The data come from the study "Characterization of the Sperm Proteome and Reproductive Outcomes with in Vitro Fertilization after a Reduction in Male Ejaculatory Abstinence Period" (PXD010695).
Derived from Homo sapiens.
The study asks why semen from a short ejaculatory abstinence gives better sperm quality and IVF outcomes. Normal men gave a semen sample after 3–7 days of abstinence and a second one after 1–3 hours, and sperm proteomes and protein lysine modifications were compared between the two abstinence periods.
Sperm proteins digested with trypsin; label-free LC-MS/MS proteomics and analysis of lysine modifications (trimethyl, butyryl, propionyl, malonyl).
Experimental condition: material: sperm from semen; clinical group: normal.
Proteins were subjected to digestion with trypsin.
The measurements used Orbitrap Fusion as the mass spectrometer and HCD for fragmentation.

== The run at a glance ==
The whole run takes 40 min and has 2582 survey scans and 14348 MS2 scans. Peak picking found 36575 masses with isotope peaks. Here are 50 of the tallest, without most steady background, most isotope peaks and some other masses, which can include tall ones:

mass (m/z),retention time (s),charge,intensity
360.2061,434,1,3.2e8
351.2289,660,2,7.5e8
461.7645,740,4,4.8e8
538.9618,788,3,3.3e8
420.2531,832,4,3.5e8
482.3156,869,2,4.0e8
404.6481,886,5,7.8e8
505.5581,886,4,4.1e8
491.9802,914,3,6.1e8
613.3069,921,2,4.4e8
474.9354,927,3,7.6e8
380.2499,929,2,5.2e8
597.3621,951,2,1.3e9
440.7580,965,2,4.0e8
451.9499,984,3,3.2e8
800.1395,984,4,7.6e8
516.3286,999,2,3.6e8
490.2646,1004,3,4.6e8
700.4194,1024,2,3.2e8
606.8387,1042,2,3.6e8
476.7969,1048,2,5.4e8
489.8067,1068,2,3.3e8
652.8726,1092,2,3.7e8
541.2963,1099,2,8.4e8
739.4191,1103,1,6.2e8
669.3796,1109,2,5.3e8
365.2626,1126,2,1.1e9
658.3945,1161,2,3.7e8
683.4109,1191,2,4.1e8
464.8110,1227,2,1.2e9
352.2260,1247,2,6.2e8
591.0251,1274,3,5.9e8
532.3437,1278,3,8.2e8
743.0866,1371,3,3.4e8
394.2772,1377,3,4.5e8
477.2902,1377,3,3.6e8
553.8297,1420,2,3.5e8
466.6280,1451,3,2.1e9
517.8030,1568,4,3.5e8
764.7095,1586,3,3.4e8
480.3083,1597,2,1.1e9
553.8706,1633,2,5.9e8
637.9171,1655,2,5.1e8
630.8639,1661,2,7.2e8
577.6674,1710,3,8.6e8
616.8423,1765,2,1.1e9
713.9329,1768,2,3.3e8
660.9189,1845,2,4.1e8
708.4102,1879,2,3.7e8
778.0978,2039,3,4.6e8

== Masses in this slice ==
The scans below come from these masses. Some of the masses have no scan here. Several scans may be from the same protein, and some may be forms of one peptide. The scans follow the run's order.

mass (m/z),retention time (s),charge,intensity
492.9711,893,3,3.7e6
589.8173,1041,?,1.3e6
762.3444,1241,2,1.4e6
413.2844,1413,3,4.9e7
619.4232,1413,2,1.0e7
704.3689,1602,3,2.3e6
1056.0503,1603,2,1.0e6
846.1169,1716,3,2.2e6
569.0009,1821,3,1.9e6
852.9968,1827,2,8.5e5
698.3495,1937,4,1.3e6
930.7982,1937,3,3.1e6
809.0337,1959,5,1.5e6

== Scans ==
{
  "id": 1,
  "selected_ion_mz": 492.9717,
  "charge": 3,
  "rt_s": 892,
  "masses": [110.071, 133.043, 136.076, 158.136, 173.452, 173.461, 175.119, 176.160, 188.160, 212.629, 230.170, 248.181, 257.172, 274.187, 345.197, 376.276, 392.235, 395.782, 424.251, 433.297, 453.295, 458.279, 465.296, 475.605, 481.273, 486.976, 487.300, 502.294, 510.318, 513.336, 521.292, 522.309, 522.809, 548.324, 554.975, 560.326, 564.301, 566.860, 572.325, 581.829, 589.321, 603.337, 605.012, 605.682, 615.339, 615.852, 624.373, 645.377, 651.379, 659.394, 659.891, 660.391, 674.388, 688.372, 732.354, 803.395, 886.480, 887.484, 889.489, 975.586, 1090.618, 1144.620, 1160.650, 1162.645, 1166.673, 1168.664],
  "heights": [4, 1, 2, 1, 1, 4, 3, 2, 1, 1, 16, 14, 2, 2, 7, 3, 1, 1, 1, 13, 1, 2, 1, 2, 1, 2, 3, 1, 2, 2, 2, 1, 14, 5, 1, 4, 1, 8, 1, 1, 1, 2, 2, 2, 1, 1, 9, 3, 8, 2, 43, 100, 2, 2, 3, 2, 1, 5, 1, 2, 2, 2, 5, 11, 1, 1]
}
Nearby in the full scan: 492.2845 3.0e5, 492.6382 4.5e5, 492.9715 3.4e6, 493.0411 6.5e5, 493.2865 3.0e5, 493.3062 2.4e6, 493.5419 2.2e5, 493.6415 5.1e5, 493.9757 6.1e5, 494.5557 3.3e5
Ions assigned: 376.276 -> y1 +K(+229.16) | 433.297 -> y2 +G | 548.324 -> y3 +D | 453.295 -> y4++ +K(+229.16) | 510.318 -> y5++ +N | 566.860 -> y6++ +L | 345.197 -> b1 +(+229.16)-D | 458.279 -> b2 +L | 572.325 -> b3 +N | 465.296 -> b4++ +K(+229.16) | 522.809 -> b5++ +D | 487.300 -> parent-NH3+++ | 230.170 -> tag ion
Best candidate: (+229.16)-DLNK(+229.16)DGK(+229.16)
Probability: 99%
From: Reticulocalbin-1 (RCN1, Q15293) (or a close relative)

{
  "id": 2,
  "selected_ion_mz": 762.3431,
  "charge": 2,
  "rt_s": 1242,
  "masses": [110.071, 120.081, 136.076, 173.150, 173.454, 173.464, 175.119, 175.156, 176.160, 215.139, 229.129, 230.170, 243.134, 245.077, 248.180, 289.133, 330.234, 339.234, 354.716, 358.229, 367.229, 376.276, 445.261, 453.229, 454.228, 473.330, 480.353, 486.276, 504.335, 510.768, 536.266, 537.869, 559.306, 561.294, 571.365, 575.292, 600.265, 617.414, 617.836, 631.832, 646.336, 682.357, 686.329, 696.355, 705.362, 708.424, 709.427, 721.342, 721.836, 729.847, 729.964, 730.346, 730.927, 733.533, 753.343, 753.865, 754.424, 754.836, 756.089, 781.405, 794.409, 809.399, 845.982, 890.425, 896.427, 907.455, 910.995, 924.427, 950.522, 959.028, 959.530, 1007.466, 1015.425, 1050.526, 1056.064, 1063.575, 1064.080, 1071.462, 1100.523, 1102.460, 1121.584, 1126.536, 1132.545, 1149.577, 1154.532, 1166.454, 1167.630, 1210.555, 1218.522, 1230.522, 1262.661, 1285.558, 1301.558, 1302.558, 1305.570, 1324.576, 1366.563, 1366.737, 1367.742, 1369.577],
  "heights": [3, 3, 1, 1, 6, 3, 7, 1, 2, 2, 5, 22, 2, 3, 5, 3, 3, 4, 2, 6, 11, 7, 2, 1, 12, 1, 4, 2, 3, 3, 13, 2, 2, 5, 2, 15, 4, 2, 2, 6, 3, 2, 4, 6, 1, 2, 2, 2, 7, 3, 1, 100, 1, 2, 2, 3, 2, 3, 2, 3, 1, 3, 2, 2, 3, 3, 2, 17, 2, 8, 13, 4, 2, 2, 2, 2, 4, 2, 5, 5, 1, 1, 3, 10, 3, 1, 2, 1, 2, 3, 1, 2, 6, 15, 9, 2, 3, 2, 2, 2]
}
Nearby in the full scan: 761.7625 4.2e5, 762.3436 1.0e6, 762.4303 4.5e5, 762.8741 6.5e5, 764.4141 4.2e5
Ions assigned: 175.119 -> y1 +R | 453.229 -> y3 +FM | 600.265 -> y4 +M(+15.99) | 1166.454 -> y9 | 358.229 -> b1 +(+229.16)-Q | 445.261 -> b2 +S | 559.306 -> b3 +N | 646.336 -> b4 +S | 809.399 -> b5 +Y | 924.427 -> b6 +D | 1071.462 -> b7 +M(+15.99) | 1218.522 -> b8 +F | 289.133 -> y2-NH3 | 536.266 -> y4-CH4SO | 1015.425 -> y8-CH4SO | 1102.460 -> y9-CH4SO | 1007.466 -> b7-CH4SO | 1154.532 -> b8-CH4SO | 330.234 -> a1 | 781.405 -> a5 | 896.427 -> a6 | 730.346 -> parent-CH4SO++ | 753.343 -> parent-H2O++ | 120.081 -> imm(F) | 136.076 -> imm(Y) | 230.170 -> tag ion
Best candidate: (+229.16)-QSNSYDM(+15.99)FMR
Probability: 90%
From: Aspartate--tRNA ligase, cytoplasmic (DARS1, P14868)

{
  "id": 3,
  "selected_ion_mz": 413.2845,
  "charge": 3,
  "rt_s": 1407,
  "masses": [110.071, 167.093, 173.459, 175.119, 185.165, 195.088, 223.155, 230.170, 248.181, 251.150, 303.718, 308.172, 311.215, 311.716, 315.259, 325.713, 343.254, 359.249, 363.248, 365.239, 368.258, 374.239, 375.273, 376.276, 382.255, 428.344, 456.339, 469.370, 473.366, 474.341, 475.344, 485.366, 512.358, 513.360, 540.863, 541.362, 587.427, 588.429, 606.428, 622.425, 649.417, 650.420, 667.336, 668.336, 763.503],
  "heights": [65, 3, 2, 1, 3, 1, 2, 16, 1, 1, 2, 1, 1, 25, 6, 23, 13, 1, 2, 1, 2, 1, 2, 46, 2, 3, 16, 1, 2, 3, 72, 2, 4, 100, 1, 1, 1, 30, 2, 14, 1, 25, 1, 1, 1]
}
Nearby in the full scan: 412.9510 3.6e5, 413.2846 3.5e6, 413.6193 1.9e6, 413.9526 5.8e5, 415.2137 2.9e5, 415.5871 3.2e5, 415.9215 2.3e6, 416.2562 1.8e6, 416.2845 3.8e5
Ions assigned: 376.276 -> y1 +K(+229.16) | 475.344 -> y2 +V | 588.429 -> y3 +L | 363.248 -> y4++ +H | 343.254 -> b1 +(+229.16)-L | 456.339 -> b2 +L | 513.360 -> b3 +G | 650.420 -> b4 +H | 325.713 -> b4++ | 763.503 -> b5 +L | 382.255 -> b5++ | 359.249 -> y1-NH3 | 315.259 -> a1 | 428.344 -> a2 | 485.366 -> a3 | 622.425 -> a4 | 167.093 -> int. GH-CO | 195.088 -> int. GH | 223.155 -> int. HL-CO | 251.150 -> int. HL | 308.172 -> int. LGH | 110.071 -> imm(H) | 230.170 -> tag ion
Best candidate: (+229.16)-LLGHLVK(+229.16)
Probability: 99%
From: Aspartate--tRNA ligase, cytoplasmic (DARS1, P14868)

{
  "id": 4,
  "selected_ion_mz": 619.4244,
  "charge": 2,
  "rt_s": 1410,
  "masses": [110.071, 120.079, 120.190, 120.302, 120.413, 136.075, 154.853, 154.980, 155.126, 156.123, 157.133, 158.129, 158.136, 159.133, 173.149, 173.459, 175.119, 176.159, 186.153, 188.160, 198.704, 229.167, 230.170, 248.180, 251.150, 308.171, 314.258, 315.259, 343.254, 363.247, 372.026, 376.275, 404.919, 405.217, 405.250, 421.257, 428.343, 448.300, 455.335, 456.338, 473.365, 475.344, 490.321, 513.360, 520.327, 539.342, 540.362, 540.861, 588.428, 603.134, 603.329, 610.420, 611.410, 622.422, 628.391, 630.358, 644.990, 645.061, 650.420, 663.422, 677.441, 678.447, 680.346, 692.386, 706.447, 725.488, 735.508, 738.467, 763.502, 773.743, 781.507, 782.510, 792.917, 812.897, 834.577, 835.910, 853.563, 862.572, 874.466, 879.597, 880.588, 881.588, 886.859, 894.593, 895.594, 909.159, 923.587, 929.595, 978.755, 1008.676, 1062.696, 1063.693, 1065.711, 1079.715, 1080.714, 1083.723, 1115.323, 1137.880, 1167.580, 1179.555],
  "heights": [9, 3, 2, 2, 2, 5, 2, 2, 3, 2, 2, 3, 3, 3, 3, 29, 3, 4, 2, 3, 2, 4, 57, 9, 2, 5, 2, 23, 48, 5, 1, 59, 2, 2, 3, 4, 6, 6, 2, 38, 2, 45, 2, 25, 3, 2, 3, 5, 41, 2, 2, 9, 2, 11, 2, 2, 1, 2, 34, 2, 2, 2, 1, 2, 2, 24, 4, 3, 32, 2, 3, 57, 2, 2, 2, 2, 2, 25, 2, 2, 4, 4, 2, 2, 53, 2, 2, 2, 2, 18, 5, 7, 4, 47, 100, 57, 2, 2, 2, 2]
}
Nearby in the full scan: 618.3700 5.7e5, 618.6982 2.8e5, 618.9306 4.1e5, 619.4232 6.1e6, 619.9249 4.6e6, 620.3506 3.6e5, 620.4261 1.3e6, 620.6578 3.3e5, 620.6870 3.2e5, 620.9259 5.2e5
Same neutral mass as scan 3, in a different charge state and at about the same time. The peaks in common include scan 3's b2, b3, b4, b5, y1, y2, y3 and y4++.
Ions assigned: 376.275 -> y1 +K(+229.16) | 475.344 -> y2 +V | 588.428 -> y3 +L | 725.488 -> y4 +H | 363.247 -> y4++ | 782.510 -> y5 +G | 895.594 -> y6 +L | 448.300 -> y6++ | 343.254 -> b1 +(+229.16)-L | 456.338 -> b2 +L | 513.360 -> b3 +G | 650.420 -> b4 +H | 763.502 -> b5 +L | 862.572 -> b6 +V | 315.259 -> a1 | 428.343 -> a2 | 622.422 -> a4 | 735.508 -> a5 | 834.577 -> a6 | 610.420 -> parent-H2O++ | 251.150 -> int. HL | 308.171 -> int. LGH | 421.257 -> int. LGHL | 110.071 -> imm(H) | 230.170 -> tag ion
Best candidate: (+229.16)-LLGHLVK(+229.16)
Probability: 99%
From: Aspartate--tRNA ligase, cytoplasmic (DARS1, P14868)

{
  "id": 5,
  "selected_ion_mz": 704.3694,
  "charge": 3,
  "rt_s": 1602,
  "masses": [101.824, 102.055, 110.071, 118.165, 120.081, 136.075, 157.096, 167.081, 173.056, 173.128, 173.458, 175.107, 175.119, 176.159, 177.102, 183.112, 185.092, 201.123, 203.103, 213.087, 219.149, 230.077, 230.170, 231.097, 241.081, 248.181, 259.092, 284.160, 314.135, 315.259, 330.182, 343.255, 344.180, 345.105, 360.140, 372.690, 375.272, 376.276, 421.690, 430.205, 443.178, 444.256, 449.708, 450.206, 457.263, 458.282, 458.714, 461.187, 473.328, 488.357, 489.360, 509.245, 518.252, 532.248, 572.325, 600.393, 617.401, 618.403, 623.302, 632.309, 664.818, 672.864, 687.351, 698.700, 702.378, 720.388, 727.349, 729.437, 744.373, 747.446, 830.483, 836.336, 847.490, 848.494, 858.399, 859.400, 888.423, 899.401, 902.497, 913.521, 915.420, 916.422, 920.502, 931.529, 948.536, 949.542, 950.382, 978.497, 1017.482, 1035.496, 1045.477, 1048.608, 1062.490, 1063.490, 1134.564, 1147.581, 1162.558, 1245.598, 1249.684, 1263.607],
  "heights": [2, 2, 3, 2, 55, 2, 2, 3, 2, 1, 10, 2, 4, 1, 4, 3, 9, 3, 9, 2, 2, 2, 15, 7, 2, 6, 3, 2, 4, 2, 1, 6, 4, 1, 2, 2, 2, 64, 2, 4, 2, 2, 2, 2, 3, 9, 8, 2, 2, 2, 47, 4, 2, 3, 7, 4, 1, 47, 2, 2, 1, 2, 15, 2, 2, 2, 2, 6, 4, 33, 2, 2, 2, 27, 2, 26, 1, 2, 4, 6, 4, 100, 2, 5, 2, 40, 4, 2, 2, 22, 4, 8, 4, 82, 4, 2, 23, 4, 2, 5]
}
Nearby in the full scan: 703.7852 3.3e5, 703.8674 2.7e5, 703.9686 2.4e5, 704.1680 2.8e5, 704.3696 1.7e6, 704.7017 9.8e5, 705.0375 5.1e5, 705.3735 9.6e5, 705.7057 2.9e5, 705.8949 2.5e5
Ions assigned: 376.276 -> y1 +K(+229.16) | 489.360 -> y2 +L | 618.403 -> y3 +E | 747.446 -> y4 +E | 848.494 -> y5 +T | 949.542 -> y6 +T | 1048.608 -> y7 +V | 343.255 -> b1 +(+229.16)-I | 458.282 -> b2 +D | 572.325 -> b3 +N | 687.351 -> b4 +D | 744.373 -> b5 +G | 859.400 -> b6 +D | 916.422 -> b7 +G | 1063.490 -> b8 +F | 1162.558 -> b9 +V | 1263.607 -> b10 +T | 600.393 -> y3-H2O | 729.437 -> y4-H2O | 830.483 -> y5-H2O | 931.529 -> y6-H2O | 727.349 -> b5-NH3 | 899.401 -> b7-NH3 | 1045.477 -> b8-H2O | 1245.598 -> b10-H2O | 315.259 -> a1 | 888.423 -> a7 | 1035.496 -> a8 | 1134.564 -> a9 | 698.700 -> parent-NH3+++ | 173.056 -> int. DG | 173.128 -> int. VT-CO | 175.107 -> int. TT-CO | 183.112 -> int. VT-H2O | 185.092 -> int. TT-H2O | 201.123 -> int. VT | 203.103 -> int. TT | 213.087 -> int. TE-H2O | 230.077 -> int. DN | 231.097 -> int. TE | 241.081 -> int. EE-H2O | 259.092 -> int. EE | 345.105 -> int. DND | 360.140 -> int. TEE | 461.187 -> int. TTEE | 102.055 -> imm(E) | 120.081 -> imm(F) | 230.170 -> tag ion
Best candidate: (+229.16)-IDNDGDGFVTTEELK(+229.16)
Probability: 99%
From: Reticulocalbin-1 (RCN1, Q15293)

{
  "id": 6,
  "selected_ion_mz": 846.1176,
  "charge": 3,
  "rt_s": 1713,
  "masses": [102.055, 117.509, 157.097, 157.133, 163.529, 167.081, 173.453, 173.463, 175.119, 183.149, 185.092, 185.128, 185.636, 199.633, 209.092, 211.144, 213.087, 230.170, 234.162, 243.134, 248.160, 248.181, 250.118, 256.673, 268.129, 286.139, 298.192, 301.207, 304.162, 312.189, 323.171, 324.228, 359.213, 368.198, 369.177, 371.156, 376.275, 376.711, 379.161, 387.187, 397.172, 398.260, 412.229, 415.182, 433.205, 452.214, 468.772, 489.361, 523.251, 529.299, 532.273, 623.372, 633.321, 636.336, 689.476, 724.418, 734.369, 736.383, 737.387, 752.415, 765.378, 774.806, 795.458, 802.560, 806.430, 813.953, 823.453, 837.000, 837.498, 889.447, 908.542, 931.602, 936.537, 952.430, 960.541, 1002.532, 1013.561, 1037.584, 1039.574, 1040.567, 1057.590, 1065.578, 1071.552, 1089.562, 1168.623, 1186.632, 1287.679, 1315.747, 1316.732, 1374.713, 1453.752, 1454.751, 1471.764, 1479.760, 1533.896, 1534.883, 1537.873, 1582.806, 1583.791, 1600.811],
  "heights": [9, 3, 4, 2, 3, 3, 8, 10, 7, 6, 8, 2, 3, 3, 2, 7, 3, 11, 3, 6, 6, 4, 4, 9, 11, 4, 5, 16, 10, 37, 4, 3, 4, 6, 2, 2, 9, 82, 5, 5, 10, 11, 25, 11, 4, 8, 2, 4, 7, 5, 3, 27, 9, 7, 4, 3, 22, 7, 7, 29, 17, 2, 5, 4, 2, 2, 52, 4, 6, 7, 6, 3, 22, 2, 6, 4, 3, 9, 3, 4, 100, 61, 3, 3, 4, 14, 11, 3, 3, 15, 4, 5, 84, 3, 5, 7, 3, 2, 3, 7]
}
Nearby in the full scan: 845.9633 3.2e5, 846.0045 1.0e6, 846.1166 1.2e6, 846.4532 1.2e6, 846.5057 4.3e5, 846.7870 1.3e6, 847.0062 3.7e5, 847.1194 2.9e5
Ions assigned: 175.119 -> y1 +R | 304.162 -> y2 +E | 433.205 -> y3 +E | 532.273 -> y4 +V | 633.321 -> y5 +T | 734.369 -> y6 +T | 960.541 -> y8 +LL | 1057.590 -> y9 +P | 529.299 -> y9++ | 1186.632 -> y10 +E | 1287.679 -> y11 +T | 1374.713 -> y12 +S | 1471.764 -> y13 +P | 736.383 -> y13++ | 1600.811 -> y14 +E | 301.207 -> b1 +(+229.16)-A | 398.260 -> b2 +P | 623.372 -> b4 +PQ | 752.415 -> b5 +E | 823.453 -> b6 +A | 936.537 -> b7 +L | 1065.578 -> b8 +E | 1479.760 -> b12 | 1039.574 -> y9-H2O | 1040.567 -> y9-NH3 | 1168.623 -> y10-H2O | 1453.752 -> y13-H2O | 1454.751 -> y13-NH3 | 1582.806 -> y14-H2O | 1583.791 -> y14-NH3 | 806.430 -> b6-NH3 | 724.418 -> a5 | 795.458 -> a6 | 908.542 -> a7 | 1037.584 -> a8 | 157.097 -> int. PS-CO | 157.133 -> int. AL-CO | 167.081 -> int. PS-H2O | 183.149 -> int. PL-CO | 185.092 -> int. PS | 185.128 -> int. AL | 211.144 -> int. PL | 243.134 -> int. LE | 268.129 -> int. PST-H2O | 286.139 -> int. PST | 323.171 -> int. PPQ | 324.228 -> int. PLL | 415.182 -> int. EPST | 452.214 -> int. PPQE | 523.251 -> int. PPQEA | 636.336 -> int. PPQEAL | 102.055 -> imm(E) | 230.170 -> tag ion
Best candidate: (+229.16)-APPQEALEPSTEPLLTTVEER
Probability: 99%
From: Spermatogenesis-associated protein 32 (SPATA32, Q96LK8)

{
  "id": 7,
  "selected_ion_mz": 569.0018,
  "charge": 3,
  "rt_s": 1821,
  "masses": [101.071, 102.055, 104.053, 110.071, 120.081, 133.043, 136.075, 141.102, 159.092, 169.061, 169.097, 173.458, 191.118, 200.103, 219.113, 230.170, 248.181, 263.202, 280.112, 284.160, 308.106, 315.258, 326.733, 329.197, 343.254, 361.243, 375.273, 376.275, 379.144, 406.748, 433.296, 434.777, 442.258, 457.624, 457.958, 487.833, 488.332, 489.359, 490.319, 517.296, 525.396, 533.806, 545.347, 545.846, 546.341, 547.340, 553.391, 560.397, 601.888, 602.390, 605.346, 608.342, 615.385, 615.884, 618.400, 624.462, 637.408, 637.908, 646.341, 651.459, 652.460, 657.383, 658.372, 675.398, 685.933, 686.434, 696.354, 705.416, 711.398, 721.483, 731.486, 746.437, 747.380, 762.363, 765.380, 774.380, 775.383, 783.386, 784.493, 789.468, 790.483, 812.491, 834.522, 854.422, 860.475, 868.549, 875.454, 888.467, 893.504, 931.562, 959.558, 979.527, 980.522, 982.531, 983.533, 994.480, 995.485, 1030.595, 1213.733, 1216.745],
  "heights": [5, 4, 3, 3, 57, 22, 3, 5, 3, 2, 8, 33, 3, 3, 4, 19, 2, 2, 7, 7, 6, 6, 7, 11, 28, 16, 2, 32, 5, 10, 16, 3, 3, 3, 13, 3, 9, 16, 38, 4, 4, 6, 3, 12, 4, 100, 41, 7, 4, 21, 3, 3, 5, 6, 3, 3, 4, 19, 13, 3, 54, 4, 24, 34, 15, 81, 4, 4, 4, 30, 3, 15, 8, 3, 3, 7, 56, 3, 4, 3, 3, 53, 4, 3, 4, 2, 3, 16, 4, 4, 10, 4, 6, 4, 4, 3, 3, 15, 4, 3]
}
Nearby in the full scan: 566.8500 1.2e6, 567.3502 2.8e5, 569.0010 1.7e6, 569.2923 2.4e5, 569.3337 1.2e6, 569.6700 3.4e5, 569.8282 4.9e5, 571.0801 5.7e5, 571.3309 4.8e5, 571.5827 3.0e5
Ions assigned: 376.275 -> y1 +K(+229.16) | 433.296 -> y2 +G | 490.319 -> y3 +G | 547.340 -> y4 +G | 675.398 -> y5 +Q | 746.437 -> y6 +A | 893.504 -> y7 +F | 343.254 -> b1 +(+229.16)-I | 553.391 -> b3 +PI | 652.460 -> b4 +V | 812.491 -> b5 +C(+57.02) | 959.558 -> b6 +F | 1030.595 -> b7 +A | 658.372 -> y5-NH3 | 315.258 -> a1 | 525.396 -> a3 | 624.462 -> a4 | 784.493 -> a5 | 931.562 -> a6 | 191.118 -> int. FA-CO | 200.103 -> int. AQ | 219.113 -> int. FA | 280.112 -> int. C(+57.02)F-CO | 308.106 -> int. C(+57.02)F | 379.144 -> int. C(+57.02)FA | 101.071 -> imm(Q) | 120.081 -> imm(F) | 133.043 -> imm(C(cam)) | 230.170 -> tag ion
Best candidate: (+229.16)-IPIVC(+57.02)FAQGGGK(+229.16)
Probability: 99%
From: Transient receptor potential cation channel subfamily M member 8 (TRPM8, Q7Z2W7)

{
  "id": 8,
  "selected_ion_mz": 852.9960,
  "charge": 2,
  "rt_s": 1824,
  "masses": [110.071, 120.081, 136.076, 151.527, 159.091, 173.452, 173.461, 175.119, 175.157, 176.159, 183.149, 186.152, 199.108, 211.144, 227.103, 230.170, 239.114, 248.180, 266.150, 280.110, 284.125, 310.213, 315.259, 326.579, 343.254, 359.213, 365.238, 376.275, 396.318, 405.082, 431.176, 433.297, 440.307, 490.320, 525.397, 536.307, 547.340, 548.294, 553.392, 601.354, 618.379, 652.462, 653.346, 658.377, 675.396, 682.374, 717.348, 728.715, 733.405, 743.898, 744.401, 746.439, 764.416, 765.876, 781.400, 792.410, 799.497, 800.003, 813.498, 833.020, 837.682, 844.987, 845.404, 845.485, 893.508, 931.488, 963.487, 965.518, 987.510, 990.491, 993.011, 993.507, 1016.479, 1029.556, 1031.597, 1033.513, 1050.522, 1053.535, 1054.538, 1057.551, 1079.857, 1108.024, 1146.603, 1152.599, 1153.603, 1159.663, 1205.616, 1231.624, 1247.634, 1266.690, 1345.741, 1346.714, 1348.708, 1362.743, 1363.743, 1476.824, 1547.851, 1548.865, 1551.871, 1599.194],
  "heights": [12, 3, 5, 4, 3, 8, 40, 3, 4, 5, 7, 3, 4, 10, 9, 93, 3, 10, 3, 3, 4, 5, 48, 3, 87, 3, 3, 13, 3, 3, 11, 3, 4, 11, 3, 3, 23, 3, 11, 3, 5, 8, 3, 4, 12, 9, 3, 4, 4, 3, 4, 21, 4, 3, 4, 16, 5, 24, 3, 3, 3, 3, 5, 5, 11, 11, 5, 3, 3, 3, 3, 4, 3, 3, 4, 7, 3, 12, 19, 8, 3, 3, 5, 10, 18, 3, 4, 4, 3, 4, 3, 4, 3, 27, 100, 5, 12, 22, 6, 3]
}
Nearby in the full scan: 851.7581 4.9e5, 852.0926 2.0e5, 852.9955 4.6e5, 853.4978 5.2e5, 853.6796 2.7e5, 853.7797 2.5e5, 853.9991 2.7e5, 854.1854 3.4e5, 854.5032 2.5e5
The same neutral mass as scan 7, in a different charge state and at about the same time. The peaks in common include scan 7's b4, y1, y2, y3, y4, y5, y6 and y7.
Ions assigned: 376.275 -> y1 +K(+229.16) | 433.297 -> y2 +G | 490.320 -> y3 +G | 547.340 -> y4 +G | 675.396 -> y5 +Q | 746.439 -> y6 +A | 893.508 -> y7 +F | 1053.535 -> y8 +C(+57.02) | 1152.599 -> y9 +V | 1362.743 -> y11 +PI | 343.254 -> b1 +(+229.16)-I | 440.307 -> b2 +P | 553.392 -> b3 +I | 652.462 -> b4 +V | 658.377 -> y5-NH3 | 315.259 -> a1 | 525.397 -> a3 | 310.213 -> int. PIV | 120.081 -> imm(F) | 230.170 -> tag ion
Best candidate: (+229.16)-IPIVC(+57.02)FAQGGGK(+229.16)
Probability: 99%
From: Transient receptor potential cation channel subfamily M member 8 (TRPM8, Q7Z2W7)

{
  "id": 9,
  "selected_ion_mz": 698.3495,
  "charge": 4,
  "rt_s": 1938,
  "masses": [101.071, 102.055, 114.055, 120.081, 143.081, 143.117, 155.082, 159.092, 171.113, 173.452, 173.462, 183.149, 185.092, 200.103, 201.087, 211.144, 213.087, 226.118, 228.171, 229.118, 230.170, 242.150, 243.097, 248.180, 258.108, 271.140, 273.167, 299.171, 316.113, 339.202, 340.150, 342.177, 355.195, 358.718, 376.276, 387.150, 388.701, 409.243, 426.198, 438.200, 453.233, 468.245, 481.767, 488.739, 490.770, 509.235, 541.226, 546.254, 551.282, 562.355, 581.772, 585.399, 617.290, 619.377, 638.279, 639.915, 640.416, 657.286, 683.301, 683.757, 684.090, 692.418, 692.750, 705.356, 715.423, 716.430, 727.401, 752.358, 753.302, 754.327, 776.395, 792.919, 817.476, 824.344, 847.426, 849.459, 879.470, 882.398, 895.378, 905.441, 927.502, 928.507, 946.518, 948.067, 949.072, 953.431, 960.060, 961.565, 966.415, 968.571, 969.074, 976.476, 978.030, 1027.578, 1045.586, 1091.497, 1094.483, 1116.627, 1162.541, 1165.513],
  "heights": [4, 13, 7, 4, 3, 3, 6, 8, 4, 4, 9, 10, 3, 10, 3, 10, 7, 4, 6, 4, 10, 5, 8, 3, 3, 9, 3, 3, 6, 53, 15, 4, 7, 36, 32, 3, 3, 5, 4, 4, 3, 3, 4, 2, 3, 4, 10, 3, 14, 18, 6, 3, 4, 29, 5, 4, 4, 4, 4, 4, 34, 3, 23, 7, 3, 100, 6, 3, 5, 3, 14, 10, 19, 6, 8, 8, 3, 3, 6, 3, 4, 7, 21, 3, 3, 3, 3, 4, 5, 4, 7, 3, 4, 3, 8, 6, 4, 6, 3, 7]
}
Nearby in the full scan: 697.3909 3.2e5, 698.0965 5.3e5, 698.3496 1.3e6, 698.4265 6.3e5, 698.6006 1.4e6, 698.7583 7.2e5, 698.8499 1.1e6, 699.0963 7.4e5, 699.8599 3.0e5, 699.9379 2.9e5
Ions assigned: 376.276 -> y1 +K(+229.16) | 562.355 -> y2 +W | 619.377 -> y3 +G | 716.430 -> y4 +P | 358.718 -> y4++ | 817.476 -> y5 +T | 409.243 -> y5++ | 946.518 -> y6 +E | 1045.586 -> y7 +V | 1116.627 -> y8 +A | 114.055 -> b1 +(+42.01)-A | 243.097 -> b2 +E | 340.150 -> b3 +P | 453.233 -> b4 +L | 273.167 -> y2-NH3++ | 928.507 -> y6-H2O | 1027.578 -> y7-H2O | 200.103 -> int. GAA | 226.118 -> int. PGA | 258.108 -> int. DAA | 271.140 -> int. AAQ | 299.171 -> int. QAV | 316.113 -> int. AED | 339.202 -> int. PLQ | 342.177 -> int. AAAQ | 387.150 -> int. AAED | 426.198 -> int. PGAAE | 438.200 -> int. QPDP | 468.245 -> int. EPLQ | 509.235 -> int. PDPGAA | 541.226 -> int. PGAAED | 551.282 -> int. PLQPD | 101.071 -> imm(Q) | 102.055 -> imm(E) | 159.092 -> imm(W) | 230.170 -> tag ion
Best candidate: (+42.01)-AEPLQPDPGAAEDAAAQAVETPGWK(+229.16)
Probability: 99%
From: Heme-binding protein 2 (HEBP2, Q9Y5Z4)

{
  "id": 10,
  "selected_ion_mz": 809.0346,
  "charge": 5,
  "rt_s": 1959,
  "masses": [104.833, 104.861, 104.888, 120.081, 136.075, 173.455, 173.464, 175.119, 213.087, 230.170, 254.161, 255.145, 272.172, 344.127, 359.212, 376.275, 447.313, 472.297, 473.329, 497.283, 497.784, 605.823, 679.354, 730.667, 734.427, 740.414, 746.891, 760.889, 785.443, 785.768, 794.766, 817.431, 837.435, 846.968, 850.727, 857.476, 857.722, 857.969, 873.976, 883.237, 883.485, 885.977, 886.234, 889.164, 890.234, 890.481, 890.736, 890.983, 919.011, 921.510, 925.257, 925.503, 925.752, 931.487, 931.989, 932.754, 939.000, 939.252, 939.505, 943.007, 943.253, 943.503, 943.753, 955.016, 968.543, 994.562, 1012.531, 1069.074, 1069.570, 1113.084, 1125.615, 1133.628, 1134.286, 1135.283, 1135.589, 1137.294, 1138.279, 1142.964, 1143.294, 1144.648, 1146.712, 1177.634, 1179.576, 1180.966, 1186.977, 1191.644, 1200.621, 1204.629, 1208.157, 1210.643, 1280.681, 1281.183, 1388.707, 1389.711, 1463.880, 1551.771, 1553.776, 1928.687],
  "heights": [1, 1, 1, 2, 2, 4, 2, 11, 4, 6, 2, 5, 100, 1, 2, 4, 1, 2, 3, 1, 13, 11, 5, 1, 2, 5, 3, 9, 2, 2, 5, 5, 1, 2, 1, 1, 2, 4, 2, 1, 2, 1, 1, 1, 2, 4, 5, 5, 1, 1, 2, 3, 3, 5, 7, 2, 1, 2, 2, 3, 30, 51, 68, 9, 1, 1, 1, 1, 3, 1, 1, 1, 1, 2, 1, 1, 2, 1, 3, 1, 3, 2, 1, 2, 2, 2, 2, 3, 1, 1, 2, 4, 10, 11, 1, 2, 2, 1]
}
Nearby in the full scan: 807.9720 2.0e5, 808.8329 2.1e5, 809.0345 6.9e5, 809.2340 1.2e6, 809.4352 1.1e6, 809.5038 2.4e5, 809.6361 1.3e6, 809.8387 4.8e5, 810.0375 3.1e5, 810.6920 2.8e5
Ions assigned: 175.119 -> y1 +R | 272.172 -> y2 +P | 359.212 -> b1 +(+229.16)-E | 994.562 -> b4 +K(+229.16)YD | 497.784 -> b4++ | 1210.643 -> b6 +TD | 605.823 -> b6++ | 679.354 -> b7++ +F | 760.889 -> b8++ +Y | 817.431 -> b9++ +I | 873.976 -> b10++ +L | 931.487 -> b11++ +D | 740.414 -> b12+++ +K(+229.16) | 1191.644 -> b13++ +Y | 794.766 -> b13+++ | 921.510 -> b17+++ | 1142.964 -> b22+++ | 254.161 -> y2-H2O | 255.145 -> y2-NH3 | 344.127 -> int. MPD | 120.081 -> imm(F) | 136.075 -> imm(Y) | 230.170 -> tag ion | 931.989 -> b11++ 13C | 1143.294 -> b22+++ 13C
Best candidate: (+229.16)-EK(+229.16)YDTDFYILDK(+229.16)YPLAVRPFYTMPDPR
Probability: 99%
From: Aspartate--tRNA ligase, cytoplasmic (DARS1, P14868)

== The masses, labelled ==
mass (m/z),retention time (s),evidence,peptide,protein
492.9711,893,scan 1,(+229.16)-DLNK(+229.16)DGK(+229.16),RCN1 (or a close relative)
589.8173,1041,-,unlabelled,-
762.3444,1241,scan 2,(+229.16)-QSNSYDM(+15.99)FMR,DARS1
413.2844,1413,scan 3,(+229.16)-LLGHLVK(+229.16),DARS1
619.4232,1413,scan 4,(+229.16)-LLGHLVK(+229.16),DARS1
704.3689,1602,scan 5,(+229.16)-IDNDGDGFVTTEELK(+229.16),RCN1
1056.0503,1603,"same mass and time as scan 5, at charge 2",(+229.16)-IDNDGDGFVTTEELK(+229.16),RCN1
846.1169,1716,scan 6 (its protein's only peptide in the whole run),(+229.16)-APPQEALEPSTEPLLTTVEER,SPATA32 (rests on one peptide)
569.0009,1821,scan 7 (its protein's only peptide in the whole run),(+229.16)-IPIVC(+57.02)FAQGGGK(+229.16),TRPM8 (rests on one peptide)
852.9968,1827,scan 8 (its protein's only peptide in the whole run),(+229.16)-IPIVC(+57.02)FAQGGGK(+229.16),TRPM8 (rests on one peptide)
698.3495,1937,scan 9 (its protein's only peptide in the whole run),(+42.01)-AEPLQPDPGAAEDAAAQAVETPGWK(+229.16),HEBP2 (rests on one peptide)
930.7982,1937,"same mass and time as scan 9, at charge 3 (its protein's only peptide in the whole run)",(+42.01)-AEPLQPDPGAAEDAAAQAVETPGWK(+229.16),HEBP2 (rests on one peptide)
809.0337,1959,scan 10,(+229.16)-EK(+229.16)YDTDFYILDK(+229.16)YPLAVRPFYTMPDPR,DARS1

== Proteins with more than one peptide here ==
- Scans 1 and 5: 2 peptides of Reticulocalbin-1 (RCN1, Q15293). These scans cover residues 91-105 and 257-263 of its 331 residues. 1 of the peptides could also come from a close relative.
- Scans 2, 3, 4 and 10: 3 peptides of Aspartate--tRNA ligase, cytoplasmic (DARS1, P14868). These scans cover residues 375-408 and 412-421 of its 501 residues.